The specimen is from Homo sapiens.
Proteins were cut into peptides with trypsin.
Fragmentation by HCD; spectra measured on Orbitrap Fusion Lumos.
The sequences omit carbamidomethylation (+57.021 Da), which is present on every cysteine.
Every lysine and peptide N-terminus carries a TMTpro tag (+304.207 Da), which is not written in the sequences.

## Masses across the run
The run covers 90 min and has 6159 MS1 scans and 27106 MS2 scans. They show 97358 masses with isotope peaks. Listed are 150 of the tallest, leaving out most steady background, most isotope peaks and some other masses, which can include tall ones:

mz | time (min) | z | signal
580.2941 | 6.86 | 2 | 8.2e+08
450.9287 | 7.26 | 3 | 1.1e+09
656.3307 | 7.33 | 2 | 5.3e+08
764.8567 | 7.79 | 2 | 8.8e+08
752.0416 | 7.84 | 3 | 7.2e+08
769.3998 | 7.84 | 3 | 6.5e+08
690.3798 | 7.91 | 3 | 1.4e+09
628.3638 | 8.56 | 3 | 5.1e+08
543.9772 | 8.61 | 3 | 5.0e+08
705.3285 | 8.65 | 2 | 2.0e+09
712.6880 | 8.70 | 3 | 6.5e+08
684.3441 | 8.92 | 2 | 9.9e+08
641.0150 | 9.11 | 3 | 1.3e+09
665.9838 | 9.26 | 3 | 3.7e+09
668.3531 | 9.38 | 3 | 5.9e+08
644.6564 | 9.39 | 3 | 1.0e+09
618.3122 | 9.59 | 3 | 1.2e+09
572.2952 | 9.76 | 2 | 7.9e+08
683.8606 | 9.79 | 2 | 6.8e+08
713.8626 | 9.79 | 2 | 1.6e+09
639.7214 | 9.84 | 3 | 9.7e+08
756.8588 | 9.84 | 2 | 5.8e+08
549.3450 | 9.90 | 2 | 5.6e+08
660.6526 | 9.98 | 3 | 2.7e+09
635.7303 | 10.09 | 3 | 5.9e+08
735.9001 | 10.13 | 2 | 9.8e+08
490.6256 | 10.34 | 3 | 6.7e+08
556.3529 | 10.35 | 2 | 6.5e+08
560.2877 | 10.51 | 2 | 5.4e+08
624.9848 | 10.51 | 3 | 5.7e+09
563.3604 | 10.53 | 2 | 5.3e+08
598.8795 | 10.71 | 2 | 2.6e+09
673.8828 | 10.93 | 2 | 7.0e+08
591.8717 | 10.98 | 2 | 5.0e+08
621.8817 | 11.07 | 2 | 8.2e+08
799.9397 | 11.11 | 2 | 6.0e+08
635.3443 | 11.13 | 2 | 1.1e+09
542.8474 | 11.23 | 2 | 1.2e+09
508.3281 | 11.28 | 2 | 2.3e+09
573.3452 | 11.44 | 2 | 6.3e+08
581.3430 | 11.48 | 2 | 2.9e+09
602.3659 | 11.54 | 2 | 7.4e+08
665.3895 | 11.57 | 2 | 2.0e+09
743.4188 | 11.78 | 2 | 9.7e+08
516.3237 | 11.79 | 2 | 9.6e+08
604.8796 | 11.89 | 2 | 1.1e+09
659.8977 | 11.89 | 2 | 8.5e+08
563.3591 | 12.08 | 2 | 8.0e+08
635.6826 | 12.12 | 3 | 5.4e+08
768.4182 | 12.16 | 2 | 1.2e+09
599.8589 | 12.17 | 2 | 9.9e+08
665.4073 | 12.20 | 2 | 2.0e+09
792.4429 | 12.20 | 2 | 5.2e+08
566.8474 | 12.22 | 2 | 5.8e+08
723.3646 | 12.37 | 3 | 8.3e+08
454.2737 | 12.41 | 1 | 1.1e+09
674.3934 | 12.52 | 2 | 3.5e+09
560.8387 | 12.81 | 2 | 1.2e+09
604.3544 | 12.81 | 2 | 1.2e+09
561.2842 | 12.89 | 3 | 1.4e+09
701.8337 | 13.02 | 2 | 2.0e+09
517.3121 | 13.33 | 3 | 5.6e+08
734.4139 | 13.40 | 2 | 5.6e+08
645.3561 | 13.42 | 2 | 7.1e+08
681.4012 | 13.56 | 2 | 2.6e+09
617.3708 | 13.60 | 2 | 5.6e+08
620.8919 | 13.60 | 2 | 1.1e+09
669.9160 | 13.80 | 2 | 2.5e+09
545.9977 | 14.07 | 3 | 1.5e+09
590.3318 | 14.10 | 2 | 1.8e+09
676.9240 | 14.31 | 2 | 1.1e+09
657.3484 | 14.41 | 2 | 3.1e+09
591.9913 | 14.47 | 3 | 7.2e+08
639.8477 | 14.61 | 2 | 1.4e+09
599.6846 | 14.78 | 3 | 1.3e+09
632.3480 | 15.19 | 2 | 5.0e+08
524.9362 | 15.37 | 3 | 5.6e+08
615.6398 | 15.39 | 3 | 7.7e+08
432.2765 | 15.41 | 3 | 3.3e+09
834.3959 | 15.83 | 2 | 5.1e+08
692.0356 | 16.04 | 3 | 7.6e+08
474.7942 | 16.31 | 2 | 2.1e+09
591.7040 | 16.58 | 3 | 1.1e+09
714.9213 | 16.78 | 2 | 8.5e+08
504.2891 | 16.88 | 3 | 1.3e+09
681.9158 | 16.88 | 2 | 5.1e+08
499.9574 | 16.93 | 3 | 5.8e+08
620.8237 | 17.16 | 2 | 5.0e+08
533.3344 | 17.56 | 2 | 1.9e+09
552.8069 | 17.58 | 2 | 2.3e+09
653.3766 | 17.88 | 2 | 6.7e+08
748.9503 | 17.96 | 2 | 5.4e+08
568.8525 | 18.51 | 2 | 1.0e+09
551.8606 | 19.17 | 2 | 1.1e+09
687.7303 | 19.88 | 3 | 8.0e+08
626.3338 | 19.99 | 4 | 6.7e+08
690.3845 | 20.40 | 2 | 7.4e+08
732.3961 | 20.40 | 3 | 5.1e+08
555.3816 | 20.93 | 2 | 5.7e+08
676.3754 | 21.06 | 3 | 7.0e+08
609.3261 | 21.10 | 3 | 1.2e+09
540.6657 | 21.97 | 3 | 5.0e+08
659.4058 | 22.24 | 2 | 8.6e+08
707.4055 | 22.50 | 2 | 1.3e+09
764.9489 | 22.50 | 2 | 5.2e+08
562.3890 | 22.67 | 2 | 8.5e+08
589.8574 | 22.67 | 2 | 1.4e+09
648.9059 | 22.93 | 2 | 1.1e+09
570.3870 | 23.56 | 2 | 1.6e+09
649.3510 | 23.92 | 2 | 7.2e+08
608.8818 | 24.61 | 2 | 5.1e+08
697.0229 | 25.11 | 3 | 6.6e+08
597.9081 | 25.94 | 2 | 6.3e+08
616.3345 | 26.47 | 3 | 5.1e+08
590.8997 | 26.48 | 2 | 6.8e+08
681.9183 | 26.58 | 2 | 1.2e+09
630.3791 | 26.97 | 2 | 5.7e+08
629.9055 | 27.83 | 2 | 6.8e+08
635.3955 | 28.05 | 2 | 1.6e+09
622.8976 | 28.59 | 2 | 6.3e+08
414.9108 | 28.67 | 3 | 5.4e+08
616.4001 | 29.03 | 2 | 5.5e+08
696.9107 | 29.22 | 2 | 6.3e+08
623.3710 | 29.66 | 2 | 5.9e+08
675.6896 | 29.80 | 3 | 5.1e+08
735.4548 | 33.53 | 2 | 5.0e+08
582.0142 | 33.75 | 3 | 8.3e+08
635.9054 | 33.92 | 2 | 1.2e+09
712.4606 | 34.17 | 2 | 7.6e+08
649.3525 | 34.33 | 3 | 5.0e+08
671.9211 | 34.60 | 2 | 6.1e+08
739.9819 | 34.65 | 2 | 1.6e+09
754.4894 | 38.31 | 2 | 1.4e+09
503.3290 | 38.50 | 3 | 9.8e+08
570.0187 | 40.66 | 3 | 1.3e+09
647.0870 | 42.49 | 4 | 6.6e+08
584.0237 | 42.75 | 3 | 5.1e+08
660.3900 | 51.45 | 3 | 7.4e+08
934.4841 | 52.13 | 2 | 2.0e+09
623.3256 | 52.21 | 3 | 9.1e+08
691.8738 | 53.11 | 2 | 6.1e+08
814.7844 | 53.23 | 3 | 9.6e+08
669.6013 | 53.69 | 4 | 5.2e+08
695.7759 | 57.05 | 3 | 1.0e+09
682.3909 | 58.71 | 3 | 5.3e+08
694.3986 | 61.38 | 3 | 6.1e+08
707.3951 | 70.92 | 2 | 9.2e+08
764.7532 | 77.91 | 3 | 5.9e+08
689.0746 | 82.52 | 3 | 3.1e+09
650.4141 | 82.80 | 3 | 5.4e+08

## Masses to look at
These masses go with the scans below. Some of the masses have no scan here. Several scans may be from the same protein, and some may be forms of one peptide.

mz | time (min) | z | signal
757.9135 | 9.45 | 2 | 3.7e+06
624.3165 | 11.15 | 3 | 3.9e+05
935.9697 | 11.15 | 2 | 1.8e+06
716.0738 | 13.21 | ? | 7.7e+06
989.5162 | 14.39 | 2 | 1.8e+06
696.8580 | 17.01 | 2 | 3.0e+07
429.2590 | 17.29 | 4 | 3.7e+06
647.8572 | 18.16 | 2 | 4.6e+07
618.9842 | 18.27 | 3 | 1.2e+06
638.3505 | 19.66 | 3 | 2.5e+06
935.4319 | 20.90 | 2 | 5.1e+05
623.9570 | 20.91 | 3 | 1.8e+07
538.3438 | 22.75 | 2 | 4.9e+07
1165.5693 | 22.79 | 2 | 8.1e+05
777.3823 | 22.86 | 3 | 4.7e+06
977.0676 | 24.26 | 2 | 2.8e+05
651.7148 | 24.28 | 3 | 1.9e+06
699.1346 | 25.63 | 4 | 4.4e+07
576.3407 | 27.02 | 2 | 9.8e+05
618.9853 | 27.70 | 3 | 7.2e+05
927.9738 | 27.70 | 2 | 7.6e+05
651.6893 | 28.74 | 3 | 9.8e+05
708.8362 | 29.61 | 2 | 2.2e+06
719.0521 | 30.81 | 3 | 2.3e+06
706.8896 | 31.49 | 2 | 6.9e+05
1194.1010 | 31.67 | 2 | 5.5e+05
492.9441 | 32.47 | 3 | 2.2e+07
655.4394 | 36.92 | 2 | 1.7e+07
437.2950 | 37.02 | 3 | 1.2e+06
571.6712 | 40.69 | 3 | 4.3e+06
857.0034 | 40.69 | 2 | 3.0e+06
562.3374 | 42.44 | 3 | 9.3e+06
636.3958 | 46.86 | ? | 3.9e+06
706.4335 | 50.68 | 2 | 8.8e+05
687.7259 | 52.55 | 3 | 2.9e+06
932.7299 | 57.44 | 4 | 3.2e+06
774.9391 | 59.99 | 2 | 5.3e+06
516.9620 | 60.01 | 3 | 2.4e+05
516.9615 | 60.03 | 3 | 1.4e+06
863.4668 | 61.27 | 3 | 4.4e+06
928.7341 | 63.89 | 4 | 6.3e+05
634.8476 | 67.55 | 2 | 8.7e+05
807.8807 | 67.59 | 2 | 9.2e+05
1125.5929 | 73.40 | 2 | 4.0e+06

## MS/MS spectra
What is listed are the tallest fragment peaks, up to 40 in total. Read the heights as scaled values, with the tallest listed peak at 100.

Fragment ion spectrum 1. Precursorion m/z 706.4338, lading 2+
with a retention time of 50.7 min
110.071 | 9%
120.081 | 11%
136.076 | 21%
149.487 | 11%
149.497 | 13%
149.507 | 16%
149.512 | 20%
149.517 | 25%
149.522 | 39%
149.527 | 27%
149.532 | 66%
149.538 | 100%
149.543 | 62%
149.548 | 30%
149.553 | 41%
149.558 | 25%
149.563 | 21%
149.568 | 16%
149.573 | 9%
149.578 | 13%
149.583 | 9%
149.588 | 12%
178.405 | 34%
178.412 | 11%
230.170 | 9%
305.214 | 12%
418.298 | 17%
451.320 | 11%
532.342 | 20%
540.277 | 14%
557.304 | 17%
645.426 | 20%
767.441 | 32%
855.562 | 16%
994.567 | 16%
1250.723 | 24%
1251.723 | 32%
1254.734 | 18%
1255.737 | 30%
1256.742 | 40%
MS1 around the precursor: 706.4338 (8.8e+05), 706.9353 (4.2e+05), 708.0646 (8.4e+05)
Best hit: LNIPLPPTSR (probable)
Protein: Dol-P-Glc:Glc(2)Man(9)GlcNAc(2)-PP-Dol alpha-1,2-glucosyltransferase (ALG10, Q5BKT4)
Peak assignments: 305.214: intact tag, 418.298: b1, 532.342: b2, 540.277: y5-NH3, 557.304: y5, 645.426: b3, 767.441: y7, 855.562: b5, 994.567: y9

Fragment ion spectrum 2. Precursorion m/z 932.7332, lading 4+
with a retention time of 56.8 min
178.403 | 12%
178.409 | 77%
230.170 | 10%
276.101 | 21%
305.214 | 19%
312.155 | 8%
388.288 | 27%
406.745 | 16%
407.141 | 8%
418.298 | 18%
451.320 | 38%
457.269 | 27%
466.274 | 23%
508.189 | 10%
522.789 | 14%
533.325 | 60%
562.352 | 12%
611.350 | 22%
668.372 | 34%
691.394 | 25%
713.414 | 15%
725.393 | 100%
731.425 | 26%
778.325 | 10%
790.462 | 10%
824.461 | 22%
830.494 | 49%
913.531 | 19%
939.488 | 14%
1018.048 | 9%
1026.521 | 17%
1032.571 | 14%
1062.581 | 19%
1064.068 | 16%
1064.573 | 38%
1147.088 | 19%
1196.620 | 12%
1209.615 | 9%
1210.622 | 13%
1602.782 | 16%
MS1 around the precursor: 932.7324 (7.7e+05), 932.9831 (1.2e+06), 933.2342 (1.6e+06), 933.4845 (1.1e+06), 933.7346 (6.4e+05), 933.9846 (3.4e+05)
Best hit: IDPTVTMM[Oxidation]QVEEKPDVTYSDVGGCK (probable)
Protein: 26S proteasome regulatory subunit 7 (PSMC2, P35998)
Peak assignments: 276.101: M[Oxidation]Q internal, 305.214: intact tag, 312.155: PDV internal, 407.141: MM[Oxidation]Q internal, 418.298: b1, 451.320: y1, 508.189: TMM[Oxidation]Q internal, 533.325: b2, 562.352: EK internal, 611.350: y2, 668.372: y3, 691.394: EEK internal, 713.414: b4-H2O, 725.393: y4, 731.425: b4, 790.462: VEEK internal, 824.461: y5, 830.494: b5, 913.531: b6-H2O, 939.488: y6, 1026.521: y7, 1062.581: b7, 1064.068: b13++, 1064.573: b13++ isotope, 1209.615: b8

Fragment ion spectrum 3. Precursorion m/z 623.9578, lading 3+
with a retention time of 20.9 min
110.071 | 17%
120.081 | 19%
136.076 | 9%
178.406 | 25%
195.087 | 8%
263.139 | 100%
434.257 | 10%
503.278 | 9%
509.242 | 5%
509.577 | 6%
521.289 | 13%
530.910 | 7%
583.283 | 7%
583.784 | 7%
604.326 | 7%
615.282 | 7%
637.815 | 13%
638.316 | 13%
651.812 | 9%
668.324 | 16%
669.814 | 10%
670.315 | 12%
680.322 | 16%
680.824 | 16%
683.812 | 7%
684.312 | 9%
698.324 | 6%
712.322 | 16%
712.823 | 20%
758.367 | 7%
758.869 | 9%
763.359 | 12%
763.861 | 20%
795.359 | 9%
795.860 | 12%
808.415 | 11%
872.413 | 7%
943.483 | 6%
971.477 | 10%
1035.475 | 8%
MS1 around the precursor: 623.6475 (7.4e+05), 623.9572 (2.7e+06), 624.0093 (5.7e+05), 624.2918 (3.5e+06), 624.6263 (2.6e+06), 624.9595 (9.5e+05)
Best hit: ESM[Oxidation]FGYHGHGPSPF (secure)
Protein: DNA polymerase delta catalytic subunit (POLD1, P28340)
Peak assignments: 110.071: imm H, 120.081: imm F, 136.076: imm Y, 195.087: HG internal, 263.139: y2, 434.257: b1, 503.278: b2-H2O, 521.289: b2, 604.326: b3-CH4SO, 615.282: b8++, 668.324: b3, 683.812: b9++, 684.312: b9++ isotope, 698.324: y7, 712.322: b10++, 712.823: b10++ isotope, 795.359: b12-H2O++, 795.860: b12-H2O++ isotope, 808.415: b5-CH4SO, 872.413: b5, 971.477: b6-CH4SO, 1035.475: b6

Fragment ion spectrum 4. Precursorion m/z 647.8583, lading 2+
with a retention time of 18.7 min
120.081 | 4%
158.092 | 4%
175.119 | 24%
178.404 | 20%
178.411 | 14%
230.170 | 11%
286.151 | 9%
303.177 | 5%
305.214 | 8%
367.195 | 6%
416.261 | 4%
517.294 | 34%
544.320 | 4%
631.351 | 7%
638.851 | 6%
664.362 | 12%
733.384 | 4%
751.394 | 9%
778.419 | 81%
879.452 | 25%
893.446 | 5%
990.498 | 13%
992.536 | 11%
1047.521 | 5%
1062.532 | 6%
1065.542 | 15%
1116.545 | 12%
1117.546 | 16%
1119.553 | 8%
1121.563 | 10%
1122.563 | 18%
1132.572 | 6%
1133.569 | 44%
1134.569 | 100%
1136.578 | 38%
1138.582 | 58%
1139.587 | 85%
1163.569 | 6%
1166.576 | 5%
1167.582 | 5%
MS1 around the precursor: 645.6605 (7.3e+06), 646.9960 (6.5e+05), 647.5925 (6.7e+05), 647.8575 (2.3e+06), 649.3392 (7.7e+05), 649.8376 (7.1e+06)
Best hit: PDFSQLQR (secure)
Protein: Histone chaperone ASF1B (ASF1B, Q9NVP2)
Peak assignments: 120.081: imm F, 158.092: y1-NH3, 175.119: y1, 286.151: y2-NH3, 303.177: y2, 305.214: intact tag, 416.261: y3, 517.294: b2, 544.320: y4, 631.351: y5, 638.851: precursor-H2O++, 664.362: b3, 733.384: b4-H2O, 751.394: b4, 778.419: y6, 879.452: b5, 893.446: y7, 992.536: b6

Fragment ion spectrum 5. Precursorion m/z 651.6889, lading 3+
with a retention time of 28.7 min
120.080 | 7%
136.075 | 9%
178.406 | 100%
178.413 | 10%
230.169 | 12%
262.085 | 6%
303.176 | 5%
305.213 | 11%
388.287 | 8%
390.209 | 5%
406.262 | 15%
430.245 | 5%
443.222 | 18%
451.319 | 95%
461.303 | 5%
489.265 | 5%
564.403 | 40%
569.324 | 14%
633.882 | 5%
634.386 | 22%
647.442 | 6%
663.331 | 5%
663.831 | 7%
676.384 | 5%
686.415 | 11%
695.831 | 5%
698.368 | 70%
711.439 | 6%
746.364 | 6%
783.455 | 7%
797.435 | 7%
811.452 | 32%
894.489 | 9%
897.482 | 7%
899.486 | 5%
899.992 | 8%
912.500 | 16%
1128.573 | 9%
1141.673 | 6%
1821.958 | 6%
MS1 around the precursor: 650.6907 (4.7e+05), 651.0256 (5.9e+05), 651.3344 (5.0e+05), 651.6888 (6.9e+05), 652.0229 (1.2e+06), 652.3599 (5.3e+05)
Best hit: TYELTTDNM[Oxidation]LK (secure)
Protein: E3 ubiquitin-protein ligase RNF213 (RNF213, Q63HN8)
Peak assignments: 136.075: imm Y, 262.085: NM[Oxidation] internal, 305.213: intact tag, 406.262: b1, 451.319: y1, 564.403: y2, 569.324: b2, 647.442: y3-CH4SO, 698.368: b3, 711.439: y3, 783.455: a4, 811.452: b4, 894.489: b5-H2O, 912.500: b5, 1128.573: b7

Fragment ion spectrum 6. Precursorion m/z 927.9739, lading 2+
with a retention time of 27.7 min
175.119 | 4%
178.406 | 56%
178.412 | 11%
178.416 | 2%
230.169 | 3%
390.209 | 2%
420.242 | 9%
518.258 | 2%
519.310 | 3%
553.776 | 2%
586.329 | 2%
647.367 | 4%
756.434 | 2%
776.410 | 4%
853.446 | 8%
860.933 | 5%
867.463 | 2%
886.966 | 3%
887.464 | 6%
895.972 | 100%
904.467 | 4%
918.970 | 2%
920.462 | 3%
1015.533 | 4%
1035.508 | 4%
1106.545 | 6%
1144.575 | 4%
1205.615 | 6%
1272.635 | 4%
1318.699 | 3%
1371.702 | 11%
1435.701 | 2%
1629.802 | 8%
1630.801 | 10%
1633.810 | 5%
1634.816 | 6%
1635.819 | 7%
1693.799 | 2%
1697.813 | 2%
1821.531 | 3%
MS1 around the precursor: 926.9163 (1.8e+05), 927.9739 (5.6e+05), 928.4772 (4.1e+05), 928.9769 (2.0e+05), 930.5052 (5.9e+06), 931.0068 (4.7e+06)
Best hit: DVQEQMAVLM[Oxidation]QSR (secure)
Protein: Rab GTPase-binding effector protein 1 (RABEP1, Q15276)
Peak assignments: 175.119: y1, 390.209: y3, 420.242: b1, 519.310: b2, 586.329: y5-CH4SO, 647.367: b3, 756.434: y7-CH4SO, 776.410: b4, 895.972: precursor-CH4SO++, 904.467: b5, 918.970: precursor-H2O++, 1015.533: y9-CH4SO, 1035.508: b6, 1106.545: b7, 1144.575: y10-CH4SO, 1205.615: b8, 1272.635: y11-CH4SO, 1318.699: b9, 1371.702: y12-CH4SO, 1435.701: y12

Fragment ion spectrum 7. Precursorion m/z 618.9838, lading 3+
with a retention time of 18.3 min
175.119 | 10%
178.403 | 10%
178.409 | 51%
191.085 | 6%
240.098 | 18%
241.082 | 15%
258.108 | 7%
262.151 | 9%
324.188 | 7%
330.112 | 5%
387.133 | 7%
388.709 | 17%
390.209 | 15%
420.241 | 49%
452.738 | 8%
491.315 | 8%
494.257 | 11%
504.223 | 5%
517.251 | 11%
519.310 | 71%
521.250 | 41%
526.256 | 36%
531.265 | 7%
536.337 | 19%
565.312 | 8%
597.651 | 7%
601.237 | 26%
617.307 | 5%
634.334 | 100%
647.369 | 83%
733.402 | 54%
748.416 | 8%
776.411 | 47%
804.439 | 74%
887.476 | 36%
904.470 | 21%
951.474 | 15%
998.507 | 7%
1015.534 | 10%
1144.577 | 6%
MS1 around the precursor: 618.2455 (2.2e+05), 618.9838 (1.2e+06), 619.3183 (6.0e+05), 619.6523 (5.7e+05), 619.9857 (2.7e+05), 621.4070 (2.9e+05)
Same neutral mass as scan 6, in a different charge state, but 9 min earlier. A modification may sit on another residue here, which would move the fragments between the two sites. The peaks in common include scan 6's b1, b2, b3, b4, b5, y1 and y3.
Best hit: DVQEQM[Oxidation]AVLMQSR (secure)
Protein: Rab GTPase-binding effector protein 1 (RABEP1, Q15276)
Peak assignments: 175.119: y1, 240.098: QE-H2O internal, 258.108: QE internal, 262.151: y2, 390.209: y3, 420.241: b1, 491.315: a2, 504.223: y4-NH3, 519.310: b2, 521.250: y4, 531.265: y9-H2O++, 597.651: precursor-CH4SO+++, 617.307: y5-NH3, 634.334: y5, 647.369: b3, 733.402: y6, 748.416: a4, 776.411: b4, 804.439: y7, 887.476: y8-CH4SO, 904.470: b5, 951.474: y8, 1015.534: y9-CH4SO, 1144.577: y10-CH4SO

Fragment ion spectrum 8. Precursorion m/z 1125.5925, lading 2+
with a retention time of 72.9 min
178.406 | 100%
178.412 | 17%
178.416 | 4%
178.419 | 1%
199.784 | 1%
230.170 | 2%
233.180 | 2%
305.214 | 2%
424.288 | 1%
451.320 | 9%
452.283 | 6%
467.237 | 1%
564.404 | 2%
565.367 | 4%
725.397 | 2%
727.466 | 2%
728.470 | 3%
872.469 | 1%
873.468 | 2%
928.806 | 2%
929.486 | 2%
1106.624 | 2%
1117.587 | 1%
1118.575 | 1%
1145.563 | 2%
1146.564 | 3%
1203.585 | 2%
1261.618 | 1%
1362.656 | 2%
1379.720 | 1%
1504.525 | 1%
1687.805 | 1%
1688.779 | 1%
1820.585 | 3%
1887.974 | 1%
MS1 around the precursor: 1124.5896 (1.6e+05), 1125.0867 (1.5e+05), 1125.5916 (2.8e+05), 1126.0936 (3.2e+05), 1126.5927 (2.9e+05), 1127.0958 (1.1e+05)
Best hit: FLCFGSEGGTYYIK (secure)
Protein: RNA-binding protein RO60 (RO60, P10155)
Peak assignments: 305.214: intact tag, 424.288: a1, 451.320: y1, 452.283: b1, 564.404: y2, 565.367: b2, 725.397: b3, 727.466: y3, 872.469: b4, 929.486: b5, 1145.563: b7

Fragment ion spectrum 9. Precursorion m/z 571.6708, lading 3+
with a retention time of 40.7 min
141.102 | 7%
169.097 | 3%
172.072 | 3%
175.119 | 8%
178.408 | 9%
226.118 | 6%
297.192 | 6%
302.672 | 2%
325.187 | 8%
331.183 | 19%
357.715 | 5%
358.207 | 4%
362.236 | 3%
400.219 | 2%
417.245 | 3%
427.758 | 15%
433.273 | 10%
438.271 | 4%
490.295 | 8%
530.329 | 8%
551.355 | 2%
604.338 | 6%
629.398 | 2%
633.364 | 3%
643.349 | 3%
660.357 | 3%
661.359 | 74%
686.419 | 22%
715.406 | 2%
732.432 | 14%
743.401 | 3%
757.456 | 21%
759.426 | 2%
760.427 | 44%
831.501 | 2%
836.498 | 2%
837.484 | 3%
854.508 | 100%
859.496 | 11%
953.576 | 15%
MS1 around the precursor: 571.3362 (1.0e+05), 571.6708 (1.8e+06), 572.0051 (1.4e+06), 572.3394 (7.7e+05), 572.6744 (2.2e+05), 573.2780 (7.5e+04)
Best hit: GAGNGVVPAGVILER (secure)
Protein: Mediator of DNA damage checkpoint protein 1 (MDC1, Q14676)
Peak assignments: 141.102: PA-CO internal, 169.097: PA internal, 172.072: GN internal, 175.119: y1, 226.118: PAG internal, 325.187: VPAG internal, 362.236: b1, 400.219: y3-NH3, 417.245: y3, 427.758: y8++, 433.273: b2, 438.271: PAGVI internal, 490.295: b3, 530.329: y4, 551.355: PAGVIL internal, 604.338: b4, 629.398: y5, 633.364: a5, 643.349: b5-H2O, 661.359: b5, 686.419: y6, 732.432: a6, 743.401: b6-NH3, 757.456: y7, 760.427: b6, 831.501: a7, 836.498: y8-H2O, 837.484: y8-NH3, 854.508: y8, 859.496: b7, 953.576: y9

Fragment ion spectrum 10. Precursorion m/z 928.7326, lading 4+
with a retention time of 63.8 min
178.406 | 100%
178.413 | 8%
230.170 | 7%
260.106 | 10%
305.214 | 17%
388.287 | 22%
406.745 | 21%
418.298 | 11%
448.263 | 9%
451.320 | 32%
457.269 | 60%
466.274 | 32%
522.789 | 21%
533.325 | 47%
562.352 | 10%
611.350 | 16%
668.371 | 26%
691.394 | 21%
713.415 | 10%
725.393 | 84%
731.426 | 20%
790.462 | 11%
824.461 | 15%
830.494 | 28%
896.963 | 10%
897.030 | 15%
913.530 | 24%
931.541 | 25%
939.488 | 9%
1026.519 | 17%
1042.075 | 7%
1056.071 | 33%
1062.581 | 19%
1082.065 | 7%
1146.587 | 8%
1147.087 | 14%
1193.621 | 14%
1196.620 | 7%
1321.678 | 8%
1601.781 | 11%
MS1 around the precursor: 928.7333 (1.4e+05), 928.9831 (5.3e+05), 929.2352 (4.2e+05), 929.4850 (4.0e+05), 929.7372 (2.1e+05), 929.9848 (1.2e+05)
Compared with scan 2, the neutral mass is about 16.00 Da lighter. Shared peaks include scan 2's b7, y1, y2, y3, y4, y5, y6 and y7. Shifted by that mass, divided by the ion's charge: scan 2's b8 to 1193.621, b13++ to 1056.071.
Best hit: IDPTVTMMQVEEKPDVTYSDVGGCK (secure)
Protein: 26S proteasome regulatory subunit 7 (PSMC2, P35998)
Peak assignments: 260.106: MQ internal, 305.214: intact tag, 418.298: b1, 451.320: y1, 533.325: b2, 562.352: EK internal, 611.350: y2, 668.371: y3, 691.394: EEK internal, 713.415: b4-H2O, 725.393: y4, 731.426: b4, 790.462: VEEK internal, 824.461: y5, 830.494: b5, 913.530: b6-H2O, 931.541: b6, 939.488: y6, 1026.519: y7, 1056.071: b13++, 1062.581: b7, 1082.065: y14++, 1146.587: y15++, 1147.087: y15++ isotope, 1193.621: b8, 1321.678: b9, 1601.781: y12

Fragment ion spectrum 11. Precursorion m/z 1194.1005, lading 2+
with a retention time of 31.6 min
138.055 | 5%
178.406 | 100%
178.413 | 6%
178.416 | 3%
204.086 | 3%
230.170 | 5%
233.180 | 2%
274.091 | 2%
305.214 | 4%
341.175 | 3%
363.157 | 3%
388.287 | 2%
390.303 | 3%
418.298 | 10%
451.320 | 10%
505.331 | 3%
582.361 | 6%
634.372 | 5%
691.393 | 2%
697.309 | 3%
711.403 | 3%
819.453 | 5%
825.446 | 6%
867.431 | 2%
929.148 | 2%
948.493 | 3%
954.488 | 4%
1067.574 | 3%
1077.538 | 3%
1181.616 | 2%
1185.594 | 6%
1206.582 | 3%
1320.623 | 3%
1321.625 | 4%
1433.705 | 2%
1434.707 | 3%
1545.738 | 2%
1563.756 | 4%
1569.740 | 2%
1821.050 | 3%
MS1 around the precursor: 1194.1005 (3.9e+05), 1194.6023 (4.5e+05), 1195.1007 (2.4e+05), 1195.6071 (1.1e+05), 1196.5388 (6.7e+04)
Best hit: LSEGQEEENLENEMK (secure)
Protein: Rab GTPase-binding effector protein 1 (RABEP1, Q15276)
Peak assignments: 305.214: intact tag, 390.303: a1, 418.298: b1, 451.320: y1, 505.331: b2, 582.361: y2, 634.372: b3, 691.393: b4, 711.403: y3, 819.453: b5, 825.446: y4, 948.493: b6, 954.488: y5, 1067.574: y6, 1077.538: b7, 1181.616: y7, 1185.594: precursor-NH3++, 1206.582: b8, 1320.623: b9, 1321.625: b9 isotope, 1433.705: b10

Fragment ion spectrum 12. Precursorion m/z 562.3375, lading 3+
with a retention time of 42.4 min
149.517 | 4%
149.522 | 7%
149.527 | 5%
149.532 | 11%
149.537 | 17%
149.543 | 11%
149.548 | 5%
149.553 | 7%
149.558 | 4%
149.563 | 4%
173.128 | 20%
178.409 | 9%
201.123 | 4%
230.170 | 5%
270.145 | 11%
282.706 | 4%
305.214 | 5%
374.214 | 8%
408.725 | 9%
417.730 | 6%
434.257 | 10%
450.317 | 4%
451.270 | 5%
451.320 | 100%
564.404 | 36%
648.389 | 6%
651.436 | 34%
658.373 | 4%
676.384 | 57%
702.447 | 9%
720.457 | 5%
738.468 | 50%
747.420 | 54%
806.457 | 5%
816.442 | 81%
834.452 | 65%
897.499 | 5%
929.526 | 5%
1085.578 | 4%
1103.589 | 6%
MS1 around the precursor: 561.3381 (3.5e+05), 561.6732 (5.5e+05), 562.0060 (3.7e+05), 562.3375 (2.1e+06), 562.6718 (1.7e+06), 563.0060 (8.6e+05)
Best hit: EEIASISSLK (secure)
Protein: Rab GTPase-binding effector protein 1 (RABEP1, Q15276)
Peak assignments: 173.128: SI-CO internal, 201.123: SI internal, 282.706: y2++, 305.214: intact tag, 434.257: b1, 451.320: y1, 564.404: y2, 648.389: a3, 651.436: y3, 658.373: b3-H2O, 676.384: b3, 720.457: y4-H2O, 738.468: y4, 747.420: b4, 806.457: a5, 816.442: b5-H2O, 834.452: b5, 929.526: b6-H2O, 1103.589: b8-H2O

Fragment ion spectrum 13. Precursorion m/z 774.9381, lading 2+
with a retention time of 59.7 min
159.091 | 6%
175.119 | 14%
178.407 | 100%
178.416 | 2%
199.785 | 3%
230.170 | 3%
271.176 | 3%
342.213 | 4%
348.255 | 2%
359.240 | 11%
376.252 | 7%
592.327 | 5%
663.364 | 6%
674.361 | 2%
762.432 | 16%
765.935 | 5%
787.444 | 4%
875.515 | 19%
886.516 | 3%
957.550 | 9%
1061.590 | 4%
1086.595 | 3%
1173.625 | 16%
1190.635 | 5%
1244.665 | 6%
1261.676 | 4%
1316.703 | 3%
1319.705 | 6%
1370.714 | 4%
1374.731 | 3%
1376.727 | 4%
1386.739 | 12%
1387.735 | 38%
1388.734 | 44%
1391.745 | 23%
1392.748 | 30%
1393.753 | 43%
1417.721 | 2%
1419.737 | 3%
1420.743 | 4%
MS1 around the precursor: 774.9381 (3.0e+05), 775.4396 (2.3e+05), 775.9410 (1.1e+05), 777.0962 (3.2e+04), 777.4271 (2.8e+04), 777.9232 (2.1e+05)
Best hit: ASEAVLWEALR (secure)
Protein: Melanoma-associated antigen D1 (MAGED1, Q9Y5V3) (or a close relative)
Peak assignments: 159.091: imm W, 175.119: y1, 271.176: y2-NH3, 342.213: y3-NH3, 348.255: a1, 359.240: y3, 376.252: b1, 592.327: b3, 663.364: b4, 674.361: y5, 762.432: b5, 765.935: precursor-H2O++, 787.444: y6, 875.515: b6, 886.516: y7, 957.550: y8, 1061.590: b7, 1086.595: y9, 1173.625: y10, 1190.635: b8, 1261.676: b9

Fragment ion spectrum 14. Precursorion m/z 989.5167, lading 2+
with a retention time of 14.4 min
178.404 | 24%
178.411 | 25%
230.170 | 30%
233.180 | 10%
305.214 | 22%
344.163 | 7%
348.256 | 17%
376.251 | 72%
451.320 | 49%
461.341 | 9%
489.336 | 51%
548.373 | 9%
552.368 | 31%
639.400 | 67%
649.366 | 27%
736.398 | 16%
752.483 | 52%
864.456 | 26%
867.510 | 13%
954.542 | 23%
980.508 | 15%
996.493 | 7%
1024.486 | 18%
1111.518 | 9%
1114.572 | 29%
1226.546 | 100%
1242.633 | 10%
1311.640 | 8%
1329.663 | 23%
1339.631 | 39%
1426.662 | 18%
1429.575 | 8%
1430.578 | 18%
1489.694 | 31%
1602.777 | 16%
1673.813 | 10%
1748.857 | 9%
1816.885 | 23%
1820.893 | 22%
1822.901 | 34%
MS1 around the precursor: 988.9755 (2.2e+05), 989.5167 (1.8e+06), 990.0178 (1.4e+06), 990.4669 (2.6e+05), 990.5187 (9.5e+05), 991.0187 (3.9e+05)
Best hit: AICSQCSDISTK (secure)
Protein: RNA-binding protein RO60 (RO60, P10155)
Peak assignments: 305.214: intact tag, 348.256: a1, 376.251: b1, 451.320: y1, 461.341: a2, 489.336: b2, 552.368: y2, 639.400: y3, 649.366: b3, 736.398: b4, 752.483: y4, 864.456: b5, 867.510: y5, 954.542: y6, 980.508: precursor-H2O++, 996.493: a6, 1024.486: b6, 1111.518: b7, 1114.572: y7, 1226.546: b8, 1242.633: y8, 1311.640: a9, 1329.663: y9, 1339.631: b9, 1426.662: b10, 1489.694: y10, 1602.777: y11

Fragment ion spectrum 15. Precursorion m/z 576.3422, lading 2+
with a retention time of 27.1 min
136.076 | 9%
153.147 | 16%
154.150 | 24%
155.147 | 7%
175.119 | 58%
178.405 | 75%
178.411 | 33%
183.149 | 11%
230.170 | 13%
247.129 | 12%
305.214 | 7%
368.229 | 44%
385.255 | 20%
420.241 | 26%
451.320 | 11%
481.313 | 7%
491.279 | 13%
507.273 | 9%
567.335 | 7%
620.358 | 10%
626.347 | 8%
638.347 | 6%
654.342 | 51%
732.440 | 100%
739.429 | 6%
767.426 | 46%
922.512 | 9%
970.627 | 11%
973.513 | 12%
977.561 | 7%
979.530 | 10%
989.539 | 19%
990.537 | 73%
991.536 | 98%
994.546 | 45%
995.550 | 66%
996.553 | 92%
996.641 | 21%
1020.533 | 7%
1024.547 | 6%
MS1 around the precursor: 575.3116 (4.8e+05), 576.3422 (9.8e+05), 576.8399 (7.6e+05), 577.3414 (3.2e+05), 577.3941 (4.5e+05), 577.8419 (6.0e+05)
Best hit: DAYLPLR (secure)
Protein: DNA polymerase delta catalytic subunit (POLD1, P28340)
Peak assignments: 136.076: imm Y, 175.119: y1, 305.214: intact tag, 368.229: y3-NH3, 385.255: y3, 420.241: b1, 481.313: y4-NH3, 491.279: b2, 567.335: precursor-H2O++, 626.347: a3, 654.342: b3, 732.440: y6, 739.429: a4, 767.426: b4, 977.561: b6

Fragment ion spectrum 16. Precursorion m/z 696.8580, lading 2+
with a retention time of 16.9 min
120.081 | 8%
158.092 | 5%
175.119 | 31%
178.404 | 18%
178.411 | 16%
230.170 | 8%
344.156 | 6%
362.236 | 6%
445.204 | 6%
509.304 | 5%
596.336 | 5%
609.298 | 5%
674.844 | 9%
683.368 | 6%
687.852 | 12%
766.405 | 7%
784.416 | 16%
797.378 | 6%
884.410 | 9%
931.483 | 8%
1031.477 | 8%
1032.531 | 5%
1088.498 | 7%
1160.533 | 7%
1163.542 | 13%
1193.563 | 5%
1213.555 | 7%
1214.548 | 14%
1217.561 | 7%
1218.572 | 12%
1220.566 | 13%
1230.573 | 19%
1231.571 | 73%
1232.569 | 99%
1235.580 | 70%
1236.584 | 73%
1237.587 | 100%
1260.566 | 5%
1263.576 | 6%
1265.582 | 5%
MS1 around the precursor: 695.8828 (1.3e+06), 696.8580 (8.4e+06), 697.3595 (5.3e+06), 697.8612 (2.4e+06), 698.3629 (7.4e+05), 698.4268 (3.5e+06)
Best hit: GFSSTFTGER (secure)
Protein: Corrinoid adenosyltransferase MMAB (MMAB, Q96EY8)
Peak assignments: 120.081: imm F, 158.092: y1-NH3, 175.119: y1, 344.156: y3-NH3, 362.236: b1, 445.204: y4-NH3, 509.304: b2, 596.336: b3, 609.298: y5, 683.368: b4, 687.852: precursor-H2O++, 766.405: b5-H2O, 784.416: b5, 797.378: y7, 884.410: y8, 931.483: b6, 1031.477: y9, 1032.531: b7

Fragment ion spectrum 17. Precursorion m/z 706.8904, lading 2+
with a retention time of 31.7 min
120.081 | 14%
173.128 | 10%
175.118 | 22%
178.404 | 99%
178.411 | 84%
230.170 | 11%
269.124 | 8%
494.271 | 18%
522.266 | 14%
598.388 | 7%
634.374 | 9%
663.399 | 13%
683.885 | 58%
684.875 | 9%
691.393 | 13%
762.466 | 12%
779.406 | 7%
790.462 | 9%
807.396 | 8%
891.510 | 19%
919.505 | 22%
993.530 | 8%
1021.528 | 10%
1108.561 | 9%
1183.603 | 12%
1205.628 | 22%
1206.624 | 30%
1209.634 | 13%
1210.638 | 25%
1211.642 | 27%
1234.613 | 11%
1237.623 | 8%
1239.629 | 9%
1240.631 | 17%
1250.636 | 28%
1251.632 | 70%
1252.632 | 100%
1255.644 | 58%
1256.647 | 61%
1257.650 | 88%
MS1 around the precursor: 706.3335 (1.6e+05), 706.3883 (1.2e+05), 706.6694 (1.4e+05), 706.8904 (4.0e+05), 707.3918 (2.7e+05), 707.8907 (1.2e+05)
Best hit: STLMVSDVTR (probable)
Protein: E3 ubiquitin-protein ligase RNF213 (RNF213, Q63HN8)
Peak assignments: 175.118: y1, 807.396: y7, 1021.528: y9

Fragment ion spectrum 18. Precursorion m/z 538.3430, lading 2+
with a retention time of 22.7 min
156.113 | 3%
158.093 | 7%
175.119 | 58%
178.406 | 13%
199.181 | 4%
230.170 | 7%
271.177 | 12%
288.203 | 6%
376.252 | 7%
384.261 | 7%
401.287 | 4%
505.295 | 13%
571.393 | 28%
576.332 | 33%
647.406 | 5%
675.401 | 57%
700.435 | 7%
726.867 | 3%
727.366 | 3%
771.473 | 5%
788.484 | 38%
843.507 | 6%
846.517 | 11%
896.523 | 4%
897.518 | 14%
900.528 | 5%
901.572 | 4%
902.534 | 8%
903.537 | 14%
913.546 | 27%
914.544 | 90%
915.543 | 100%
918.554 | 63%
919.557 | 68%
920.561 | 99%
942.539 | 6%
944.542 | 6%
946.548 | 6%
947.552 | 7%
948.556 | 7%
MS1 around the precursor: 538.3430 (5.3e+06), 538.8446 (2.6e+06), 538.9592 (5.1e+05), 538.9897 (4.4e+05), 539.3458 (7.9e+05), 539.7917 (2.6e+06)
Best hit: AEAVLLR (secure)
Protein: DNA polymerase delta catalytic subunit (POLD1, P28340)
Peak assignments: 158.093: y1-NH3, 175.119: y1, 271.177: y2-NH3, 288.203: y2, 376.252: b1, 384.261: y3-NH3, 401.287: y3, 505.295: b2, 571.393: y5, 576.332: b3, 647.406: a4, 675.401: b4, 700.435: y6, 788.484: b5, 901.572: b6

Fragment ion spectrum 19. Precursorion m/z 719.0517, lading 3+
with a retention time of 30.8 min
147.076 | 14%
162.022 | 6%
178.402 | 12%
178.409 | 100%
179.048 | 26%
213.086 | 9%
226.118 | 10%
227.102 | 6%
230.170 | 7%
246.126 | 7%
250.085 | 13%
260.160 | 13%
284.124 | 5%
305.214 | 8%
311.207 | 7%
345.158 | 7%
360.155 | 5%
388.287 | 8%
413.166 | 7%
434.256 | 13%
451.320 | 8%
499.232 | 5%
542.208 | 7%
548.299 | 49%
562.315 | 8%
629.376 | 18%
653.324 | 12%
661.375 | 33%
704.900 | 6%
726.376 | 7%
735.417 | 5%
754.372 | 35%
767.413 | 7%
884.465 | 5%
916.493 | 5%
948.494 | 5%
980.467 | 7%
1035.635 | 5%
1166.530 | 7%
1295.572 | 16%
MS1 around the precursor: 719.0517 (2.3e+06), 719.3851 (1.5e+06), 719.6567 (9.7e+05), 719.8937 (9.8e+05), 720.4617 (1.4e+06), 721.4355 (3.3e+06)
Best hit: ENPPM[Oxidation]KPDFSQLQ (probable)
Protein: Histone chaperone ASF1B (ASF1B, Q9NVP2)
Peak assignments: 147.076: y1, 260.160: y2, 305.214: intact tag, 360.155: PDF internal, 434.256: b1, 548.299: b2, 661.375: b6++, 767.413: b8++, 884.465: b10++, 948.494: b11++

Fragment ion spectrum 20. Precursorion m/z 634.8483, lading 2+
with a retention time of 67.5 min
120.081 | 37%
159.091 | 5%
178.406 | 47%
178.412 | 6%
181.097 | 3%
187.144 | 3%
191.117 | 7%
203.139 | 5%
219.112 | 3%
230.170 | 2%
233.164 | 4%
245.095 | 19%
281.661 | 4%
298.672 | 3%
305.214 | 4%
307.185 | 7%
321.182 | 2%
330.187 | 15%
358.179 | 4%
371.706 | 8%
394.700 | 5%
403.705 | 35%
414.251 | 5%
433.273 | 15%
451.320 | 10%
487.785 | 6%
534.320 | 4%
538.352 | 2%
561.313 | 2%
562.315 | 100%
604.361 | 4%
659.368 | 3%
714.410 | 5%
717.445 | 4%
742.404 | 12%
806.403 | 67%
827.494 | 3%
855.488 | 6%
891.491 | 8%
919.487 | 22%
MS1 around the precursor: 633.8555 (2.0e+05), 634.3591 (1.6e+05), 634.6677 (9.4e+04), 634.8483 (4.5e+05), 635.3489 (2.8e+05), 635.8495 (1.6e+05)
Best hit: QEPM[Oxidation]LFAL (secure)
Protein: RNA-binding protein RO60 (RO60, P10155)
Peak assignments: 120.081: imm F, 191.117: FA-CO internal, 203.139: y2, 219.112: FA internal, 245.095: PM[Oxidation] internal, 305.214: intact tag, 358.179: PM[Oxidation]L internal, 433.273: b1, 534.320: a2, 562.315: b2, 659.368: b3, 742.404: b4-CH4SO, 806.403: b4, 855.488: b5-CH4SO, 891.491: a5, 919.487: b5

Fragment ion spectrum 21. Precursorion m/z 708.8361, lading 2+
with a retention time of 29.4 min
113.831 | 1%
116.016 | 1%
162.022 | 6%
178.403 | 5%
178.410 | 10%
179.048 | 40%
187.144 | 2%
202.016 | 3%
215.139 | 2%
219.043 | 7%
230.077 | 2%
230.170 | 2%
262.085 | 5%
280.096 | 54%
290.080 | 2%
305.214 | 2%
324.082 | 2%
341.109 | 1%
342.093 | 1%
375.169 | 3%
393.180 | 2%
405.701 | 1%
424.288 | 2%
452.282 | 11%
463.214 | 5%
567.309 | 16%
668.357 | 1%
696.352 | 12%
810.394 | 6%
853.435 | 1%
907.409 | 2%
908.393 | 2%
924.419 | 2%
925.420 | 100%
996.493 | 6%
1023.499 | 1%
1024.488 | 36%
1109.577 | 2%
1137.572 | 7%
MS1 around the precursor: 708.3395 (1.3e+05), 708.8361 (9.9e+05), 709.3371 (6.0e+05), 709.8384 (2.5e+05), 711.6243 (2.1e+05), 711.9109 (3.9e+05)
Best hit: unknown

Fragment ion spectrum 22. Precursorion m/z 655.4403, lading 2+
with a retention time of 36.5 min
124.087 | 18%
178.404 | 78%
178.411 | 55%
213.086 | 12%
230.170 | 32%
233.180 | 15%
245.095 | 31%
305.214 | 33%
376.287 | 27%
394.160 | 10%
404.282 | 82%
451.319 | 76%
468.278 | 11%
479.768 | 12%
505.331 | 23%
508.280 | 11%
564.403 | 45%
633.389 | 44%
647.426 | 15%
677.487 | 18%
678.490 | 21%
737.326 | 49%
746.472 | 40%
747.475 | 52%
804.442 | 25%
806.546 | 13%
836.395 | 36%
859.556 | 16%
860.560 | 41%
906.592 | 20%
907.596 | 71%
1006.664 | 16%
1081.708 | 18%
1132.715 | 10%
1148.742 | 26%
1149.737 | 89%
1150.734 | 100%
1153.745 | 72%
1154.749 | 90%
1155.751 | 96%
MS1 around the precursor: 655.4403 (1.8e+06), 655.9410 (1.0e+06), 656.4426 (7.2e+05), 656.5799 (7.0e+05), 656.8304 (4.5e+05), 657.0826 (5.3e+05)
Best hit: LSGALIK (probable)
Protein: Alpha-N-acetylgalactosaminide alpha-2,6-sialyltransferase 1 (ST6GALNAC1, Q9NSC7)
Peak assignments: 305.214: intact tag, 451.319: y1, 505.331: b2, 564.403: y2, 633.389: b4, 677.487: y3, 746.472: b5, 859.556: b6

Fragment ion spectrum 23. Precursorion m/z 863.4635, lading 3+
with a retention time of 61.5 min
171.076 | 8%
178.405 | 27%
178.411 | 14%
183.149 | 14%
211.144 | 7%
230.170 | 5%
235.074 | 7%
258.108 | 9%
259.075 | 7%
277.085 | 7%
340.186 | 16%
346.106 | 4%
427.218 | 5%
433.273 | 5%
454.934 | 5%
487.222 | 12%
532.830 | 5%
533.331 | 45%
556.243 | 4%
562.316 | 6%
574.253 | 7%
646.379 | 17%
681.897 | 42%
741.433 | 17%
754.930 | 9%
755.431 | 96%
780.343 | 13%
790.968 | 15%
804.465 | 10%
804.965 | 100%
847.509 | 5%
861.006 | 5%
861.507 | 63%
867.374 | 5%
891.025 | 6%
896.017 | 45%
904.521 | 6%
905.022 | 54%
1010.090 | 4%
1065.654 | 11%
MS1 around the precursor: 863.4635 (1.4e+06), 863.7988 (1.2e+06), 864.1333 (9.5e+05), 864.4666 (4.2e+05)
Best hit: QEAKPEAFVLSPLEM[Oxidation]SST (secure)
Protein: Mediator of DNA damage checkpoint protein 1 (MDC1, Q14676)
Peak assignments: 183.149: PL-CO internal, 211.144: PL internal, 235.074: M[Oxidation]S internal, 259.075: EM[Oxidation]-H2O internal, 277.085: EM[Oxidation] internal, 340.186: PLE internal, 427.218: SPLE internal, 433.273: b1, 487.222: PLEM[Oxidation] internal, 533.331: b4++, 562.316: b2, 574.253: PLEM[Oxidation]S internal, 646.379: b6++, 681.897: b7++, 755.431: b8++, 780.343: y7, 804.965: b9++, 861.507: b10++, 867.374: y8, 896.017: b11-H2O++, 905.022: b11++, 1010.090: b13++, 1065.654: b4

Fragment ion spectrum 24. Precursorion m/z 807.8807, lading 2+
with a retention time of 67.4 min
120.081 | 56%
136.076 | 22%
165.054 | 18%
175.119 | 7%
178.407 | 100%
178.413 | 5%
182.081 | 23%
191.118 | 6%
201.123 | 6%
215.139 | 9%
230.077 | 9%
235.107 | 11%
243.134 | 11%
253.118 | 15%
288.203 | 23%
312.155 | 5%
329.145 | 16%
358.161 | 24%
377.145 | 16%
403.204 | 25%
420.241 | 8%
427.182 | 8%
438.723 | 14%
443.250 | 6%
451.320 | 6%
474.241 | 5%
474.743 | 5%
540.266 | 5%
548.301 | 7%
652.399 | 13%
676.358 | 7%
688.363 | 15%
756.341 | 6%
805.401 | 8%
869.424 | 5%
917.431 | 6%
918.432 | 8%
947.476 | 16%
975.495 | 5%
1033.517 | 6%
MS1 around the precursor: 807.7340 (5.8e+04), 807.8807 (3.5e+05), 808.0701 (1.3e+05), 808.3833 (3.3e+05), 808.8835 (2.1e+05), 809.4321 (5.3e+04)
Best hit: no reliable match

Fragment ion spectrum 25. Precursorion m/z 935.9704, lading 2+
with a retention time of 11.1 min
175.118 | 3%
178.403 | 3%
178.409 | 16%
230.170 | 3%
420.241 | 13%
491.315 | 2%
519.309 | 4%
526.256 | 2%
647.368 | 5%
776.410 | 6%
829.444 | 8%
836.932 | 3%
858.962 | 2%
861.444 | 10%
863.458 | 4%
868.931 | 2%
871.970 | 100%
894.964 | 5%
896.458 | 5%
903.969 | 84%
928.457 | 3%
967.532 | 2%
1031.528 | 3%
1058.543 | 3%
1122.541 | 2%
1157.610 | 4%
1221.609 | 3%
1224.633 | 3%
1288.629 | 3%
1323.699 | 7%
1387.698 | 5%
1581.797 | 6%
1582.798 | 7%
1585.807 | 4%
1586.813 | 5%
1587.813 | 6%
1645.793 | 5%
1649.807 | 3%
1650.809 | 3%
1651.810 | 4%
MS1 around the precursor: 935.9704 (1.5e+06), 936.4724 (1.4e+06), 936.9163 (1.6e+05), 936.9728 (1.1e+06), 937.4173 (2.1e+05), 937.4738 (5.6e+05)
Against scan 6, the neutral mass is about 15.99 Da heavier. The peaks in common include scan 6's b1, b2, b3, b4 and y1. Moved by the same mass: scan 6's b7 to 1122.541, b8 to 1221.609.
Best hit: DVQEQM[Oxidation]AVLM[Oxidation]QSR (probable)
Protein: Rab GTPase-binding effector protein 1 (RABEP1, Q15276)
Peak assignments: 175.118: y1, 420.241: b1, 491.315: a2, 519.309: b2, 647.368: b3, 776.410: b4, 903.969: precursor-CH4SO++, 1031.528: y9-CH4SO, 1058.543: b7-CH4SO, 1122.541: b7, 1157.610: b8-CH4SO, 1221.609: b8, 1288.629: y11-CH4SO, 1387.698: y12-CH4SO

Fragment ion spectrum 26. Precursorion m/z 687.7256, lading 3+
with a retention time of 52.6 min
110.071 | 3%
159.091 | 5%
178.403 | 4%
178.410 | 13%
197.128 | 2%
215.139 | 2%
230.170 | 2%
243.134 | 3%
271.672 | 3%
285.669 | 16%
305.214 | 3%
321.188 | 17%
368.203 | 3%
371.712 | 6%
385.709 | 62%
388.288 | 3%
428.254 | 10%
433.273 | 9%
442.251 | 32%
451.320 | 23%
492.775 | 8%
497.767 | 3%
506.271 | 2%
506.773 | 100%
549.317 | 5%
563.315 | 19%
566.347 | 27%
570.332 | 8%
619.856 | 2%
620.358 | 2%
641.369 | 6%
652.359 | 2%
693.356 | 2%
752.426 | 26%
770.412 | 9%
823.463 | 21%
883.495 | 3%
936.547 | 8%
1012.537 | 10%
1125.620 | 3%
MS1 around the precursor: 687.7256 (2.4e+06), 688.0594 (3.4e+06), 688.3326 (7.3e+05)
Best hit: QHAEIEILAWDK (secure)
Protein: Mediator of DNA damage checkpoint protein 1 (MDC1, Q14676)
Peak assignments: 110.071: imm H, 159.091: imm W, 215.139: EI-CO internal, 243.134: EI internal, 285.669: b2++, 305.214: intact tag, 321.188: b3++, 368.203: y3-NH3++, 385.709: b4++, 433.273: b1, 442.251: b5++, 451.320: y1, 497.767: b6-H2O++, 506.773: b6++, 549.317: y2-NH3, 563.315: b7++, 566.347: y2, 570.332: b2, 619.856: b8++, 620.358: b8++ isotope, 641.369: b3, 752.426: y3, 770.412: b4, 823.463: y4, 883.495: b5, 936.547: y5, 1012.537: b6, 1125.620: b7

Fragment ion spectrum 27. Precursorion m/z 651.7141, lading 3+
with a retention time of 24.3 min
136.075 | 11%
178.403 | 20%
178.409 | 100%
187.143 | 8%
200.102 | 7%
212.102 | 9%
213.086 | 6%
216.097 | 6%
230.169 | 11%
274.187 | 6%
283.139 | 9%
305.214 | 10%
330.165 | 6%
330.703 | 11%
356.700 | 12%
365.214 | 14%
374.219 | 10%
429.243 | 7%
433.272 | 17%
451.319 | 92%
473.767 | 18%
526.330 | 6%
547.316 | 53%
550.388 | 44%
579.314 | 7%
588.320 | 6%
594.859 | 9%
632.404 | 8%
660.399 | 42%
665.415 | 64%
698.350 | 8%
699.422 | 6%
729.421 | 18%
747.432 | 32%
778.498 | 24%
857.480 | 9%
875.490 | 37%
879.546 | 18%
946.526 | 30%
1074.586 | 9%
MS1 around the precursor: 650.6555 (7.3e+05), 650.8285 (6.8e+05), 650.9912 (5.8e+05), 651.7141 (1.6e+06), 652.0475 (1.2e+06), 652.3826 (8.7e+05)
Best hit: QNLSQAQTLDVK (secure)
Protein: Transmembrane protein 180 (MFSD13A, Q14CX5)
Peak assignments: 200.102: QA internal, 216.097: SQ internal, 305.214: intact tag, 330.165: TLD internal, 433.272: b1, 451.319: y1, 547.316: b2, 550.388: y2, 632.404: a3, 660.399: b3, 665.415: y3, 729.421: b4-H2O, 747.432: b4, 778.498: y4, 857.480: b5-H2O, 875.490: b5, 879.546: y5, 946.526: b6, 1074.586: b7

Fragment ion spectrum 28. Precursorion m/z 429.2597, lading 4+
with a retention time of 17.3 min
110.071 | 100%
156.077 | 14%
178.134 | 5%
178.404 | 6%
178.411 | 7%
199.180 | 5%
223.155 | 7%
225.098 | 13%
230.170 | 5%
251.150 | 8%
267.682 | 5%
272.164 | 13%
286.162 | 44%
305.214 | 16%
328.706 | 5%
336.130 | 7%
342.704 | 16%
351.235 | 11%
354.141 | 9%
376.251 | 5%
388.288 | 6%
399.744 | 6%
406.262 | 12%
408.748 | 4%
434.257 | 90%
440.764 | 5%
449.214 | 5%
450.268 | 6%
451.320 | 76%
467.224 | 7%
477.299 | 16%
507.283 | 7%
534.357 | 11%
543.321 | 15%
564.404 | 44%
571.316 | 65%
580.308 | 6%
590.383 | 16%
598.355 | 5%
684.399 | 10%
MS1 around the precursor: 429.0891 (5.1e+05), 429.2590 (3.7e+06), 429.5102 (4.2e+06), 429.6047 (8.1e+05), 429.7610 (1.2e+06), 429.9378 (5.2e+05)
Best hit: EHLLTN[Deamidated]HLK (secure)
Protein: RNA-binding protein RO60 (RO60, P10155)
Peak assignments: 110.071: imm H, 223.155: HL-CO internal, 251.150: HL internal, 286.162: b2++, 305.214: intact tag, 336.130: TN[Deamidated]H-H2O internal, 342.704: b3++, 351.235: y3++, 354.141: TN[Deamidated]H internal, 406.262: a1, 408.748: y4++, 434.257: b1, 440.764: b5-H2O++, 450.268: y5-H2O++, 451.320: y1, 467.224: LTN[Deamidated]H internal, 507.283: b6++, 543.321: a2, 564.404: y2, 571.316: b2, 684.399: b3

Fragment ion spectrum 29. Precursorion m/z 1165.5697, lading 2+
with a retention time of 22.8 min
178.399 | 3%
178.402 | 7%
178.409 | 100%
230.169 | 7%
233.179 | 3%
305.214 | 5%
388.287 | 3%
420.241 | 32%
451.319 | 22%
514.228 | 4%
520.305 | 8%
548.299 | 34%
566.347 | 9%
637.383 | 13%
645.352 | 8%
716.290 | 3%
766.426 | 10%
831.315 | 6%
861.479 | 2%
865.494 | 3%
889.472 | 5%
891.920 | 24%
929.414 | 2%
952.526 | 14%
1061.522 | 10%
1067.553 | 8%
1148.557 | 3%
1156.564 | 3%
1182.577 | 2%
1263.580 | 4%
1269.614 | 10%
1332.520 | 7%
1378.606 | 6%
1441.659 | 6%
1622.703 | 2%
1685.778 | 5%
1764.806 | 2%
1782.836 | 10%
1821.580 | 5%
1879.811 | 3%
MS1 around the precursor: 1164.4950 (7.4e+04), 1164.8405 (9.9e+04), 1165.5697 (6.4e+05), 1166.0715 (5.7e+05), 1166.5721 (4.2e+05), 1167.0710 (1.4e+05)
Best hit: DQPPFGDSDDSVEADK (secure)
Protein: Mediator of DNA damage checkpoint protein 1 (MDC1, Q14676)
Peak assignments: 305.214: intact tag, 420.241: b1, 451.319: y1, 514.228: PPFGD internal, 520.305: a2, 548.299: b2, 566.347: y2, 637.383: y3, 645.352: b3, 766.426: y4, 861.479: a5, 865.494: y5, 889.472: b5, 891.920: y14++, 952.526: y6, 1061.522: b7, 1067.553: y7, 1148.557: b8, 1156.564: precursor-H2O++, 1182.577: y8, 1263.580: b9, 1269.614: y9, 1378.606: b10, 1441.659: y11, 1685.778: y13, 1782.836: y14, 1879.811: b15

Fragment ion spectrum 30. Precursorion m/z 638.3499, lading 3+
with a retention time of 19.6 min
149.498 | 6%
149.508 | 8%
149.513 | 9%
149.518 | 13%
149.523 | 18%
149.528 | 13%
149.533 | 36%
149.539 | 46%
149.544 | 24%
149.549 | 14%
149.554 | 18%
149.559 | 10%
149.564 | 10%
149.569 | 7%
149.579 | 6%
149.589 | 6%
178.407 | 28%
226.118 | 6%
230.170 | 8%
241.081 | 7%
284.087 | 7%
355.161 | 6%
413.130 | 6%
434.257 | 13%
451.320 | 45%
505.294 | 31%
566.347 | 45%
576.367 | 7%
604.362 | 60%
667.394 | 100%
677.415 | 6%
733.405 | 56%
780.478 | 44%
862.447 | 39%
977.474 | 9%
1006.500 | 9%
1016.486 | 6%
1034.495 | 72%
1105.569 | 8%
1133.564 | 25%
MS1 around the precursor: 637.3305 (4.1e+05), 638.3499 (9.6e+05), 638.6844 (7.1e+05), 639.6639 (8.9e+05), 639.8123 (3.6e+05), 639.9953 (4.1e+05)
Best hit: EAVEEN[Deamidated]GVITDK (secure)
Protein: Lymphokine-activated killer T-cell-originated protein kinase (PBK, Q96KB5)
Peak assignments: 434.257: b1, 451.320: y1, 505.294: b2, 566.347: y2, 576.367: a3, 604.362: b3, 667.394: y3, 733.405: b4, 780.478: y4, 862.447: b5, 977.474: b6, 1006.500: a7, 1016.486: b7-H2O, 1034.495: b7, 1105.569: a8, 1133.564: b8

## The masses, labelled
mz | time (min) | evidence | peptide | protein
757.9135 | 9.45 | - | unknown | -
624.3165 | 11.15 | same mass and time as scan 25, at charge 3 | DVQEQM[Oxidation]AVLM[Oxidation]QSR | RABEP1
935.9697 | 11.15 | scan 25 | DVQEQM[Oxidation]AVLM[Oxidation]QSR | RABEP1
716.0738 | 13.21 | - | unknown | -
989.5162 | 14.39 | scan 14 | AICSQCSDISTK | RO60
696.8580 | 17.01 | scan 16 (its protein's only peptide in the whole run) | GFSSTFTGER | MMAB (rests on one peptide)
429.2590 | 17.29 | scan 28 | EHLLTN[Deamidated]HLK | RO60
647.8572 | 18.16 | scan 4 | PDFSQLQR | ASF1B
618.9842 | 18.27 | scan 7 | DVQEQM[Oxidation]AVLMQSR | RABEP1
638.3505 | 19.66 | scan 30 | EAVEEN[Deamidated]GVITDK | PBK
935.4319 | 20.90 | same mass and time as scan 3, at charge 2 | ESM[Oxidation]FGYHGHGPSPF | POLD1
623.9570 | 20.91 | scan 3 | ESM[Oxidation]FGYHGHGPSPF | POLD1
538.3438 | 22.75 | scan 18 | AEAVLLR | POLD1
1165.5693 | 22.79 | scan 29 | DQPPFGDSDDSVEADK | MDC1
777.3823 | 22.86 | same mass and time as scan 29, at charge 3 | DQPPFGDSDDSVEADK | MDC1
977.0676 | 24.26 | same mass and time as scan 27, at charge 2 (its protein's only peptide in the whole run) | QNLSQAQTLDVK | MFSD13A (rests on one peptide)
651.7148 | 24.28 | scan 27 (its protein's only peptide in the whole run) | QNLSQAQTLDVK | MFSD13A (rests on one peptide)
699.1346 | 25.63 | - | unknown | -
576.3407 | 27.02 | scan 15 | DAYLPLR | POLD1
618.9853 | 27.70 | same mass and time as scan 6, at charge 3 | DVQEQMAVLM[Oxidation]QSR | RABEP1
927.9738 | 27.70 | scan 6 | DVQEQMAVLM[Oxidation]QSR | RABEP1
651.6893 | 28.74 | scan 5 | TYELTTDNM[Oxidation]LK | RNF213
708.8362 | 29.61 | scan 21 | unknown | -
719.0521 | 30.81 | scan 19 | ENPPM[Oxidation]KPDFSQLQ | ASF1B
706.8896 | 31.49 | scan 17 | STLMVSDVTR | RNF213
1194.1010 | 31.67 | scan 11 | LSEGQEEENLENEMK | RABEP1
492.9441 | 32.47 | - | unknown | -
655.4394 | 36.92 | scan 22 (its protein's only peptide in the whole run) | LSGALIK | ST6GALNAC1 (rests on one peptide)
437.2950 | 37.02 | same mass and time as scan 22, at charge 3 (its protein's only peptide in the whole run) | LSGALIK | ST6GALNAC1 (rests on one peptide)
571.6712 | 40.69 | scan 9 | GAGNGVVPAGVILER | MDC1
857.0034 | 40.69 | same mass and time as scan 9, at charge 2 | GAGNGVVPAGVILER | MDC1
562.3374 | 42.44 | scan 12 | EEIASISSLK | RABEP1
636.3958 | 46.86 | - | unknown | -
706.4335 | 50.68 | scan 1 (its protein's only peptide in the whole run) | LNIPLPPTSR | ALG10 (rests on one peptide)
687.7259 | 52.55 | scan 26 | QHAEIEILAWDK | MDC1
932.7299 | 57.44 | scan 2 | IDPTVTMM[Oxidation]QVEEKPDVTYSDVGGCK | PSMC2
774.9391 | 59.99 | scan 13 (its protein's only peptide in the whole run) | ASEAVLWEALR | MAGED1 (or a close relative) (rests on one peptide)
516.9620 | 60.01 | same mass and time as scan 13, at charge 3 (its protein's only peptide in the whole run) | ASEAVLWEALR | MAGED1 (or a close relative) (rests on one peptide)
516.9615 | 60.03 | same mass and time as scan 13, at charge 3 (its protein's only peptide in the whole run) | ASEAVLWEALR | MAGED1 (or a close relative) (rests on one peptide)
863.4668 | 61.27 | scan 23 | QEAKPEAFVLSPLEM[Oxidation]SST | MDC1
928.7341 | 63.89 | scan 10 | IDPTVTMMQVEEKPDVTYSDVGGCK | PSMC2
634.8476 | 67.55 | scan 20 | QEPM[Oxidation]LFAL | RO60
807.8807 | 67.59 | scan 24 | unknown | -
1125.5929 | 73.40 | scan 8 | FLCFGSEGGTYYIK | RO60

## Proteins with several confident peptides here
- Scans 3, 15 and 18: 3 peptides of DNA polymerase delta catalytic subunit (POLD1, P28340). These scans cover residues 196-209, 515-521 and 979-985 of its 1107 residues.
- Scans 4 and 19: 2 peptides of Histone chaperone ASF1B (ASF1B, Q9NVP2). These scans cover residues 124-137 of its 202 residues.
- Scans 5 and 17: 2 peptides of E3 ubiquitin-protein ligase RNF213 (RNF213, Q63HN8). These scans cover residues 2392-2402 and 3448-3457 of its 5207 residues.
- Scans 6, 7, 11, 12 and 25: 3 peptides of Rab GTPase-binding effector protein 1 (RABEP1, Q15276). These scans cover residues 161-175, 623-635 and 736-745 of its 862 residues.
- Scans 8, 14, 20 and 28: 4 peptides of RNA-binding protein RO60 (RO60, P10155). These scans cover residues 36-49, 89-108 and 256-264 of its 538 residues.
- Scans 9, 23, 26 and 29: 4 peptides of Mediator of DNA damage checkpoint protein 1 (MDC1, Q14676). These scans cover residues 74-85, 277-291, 488-503 and 2072-2089 of its 2089 residues.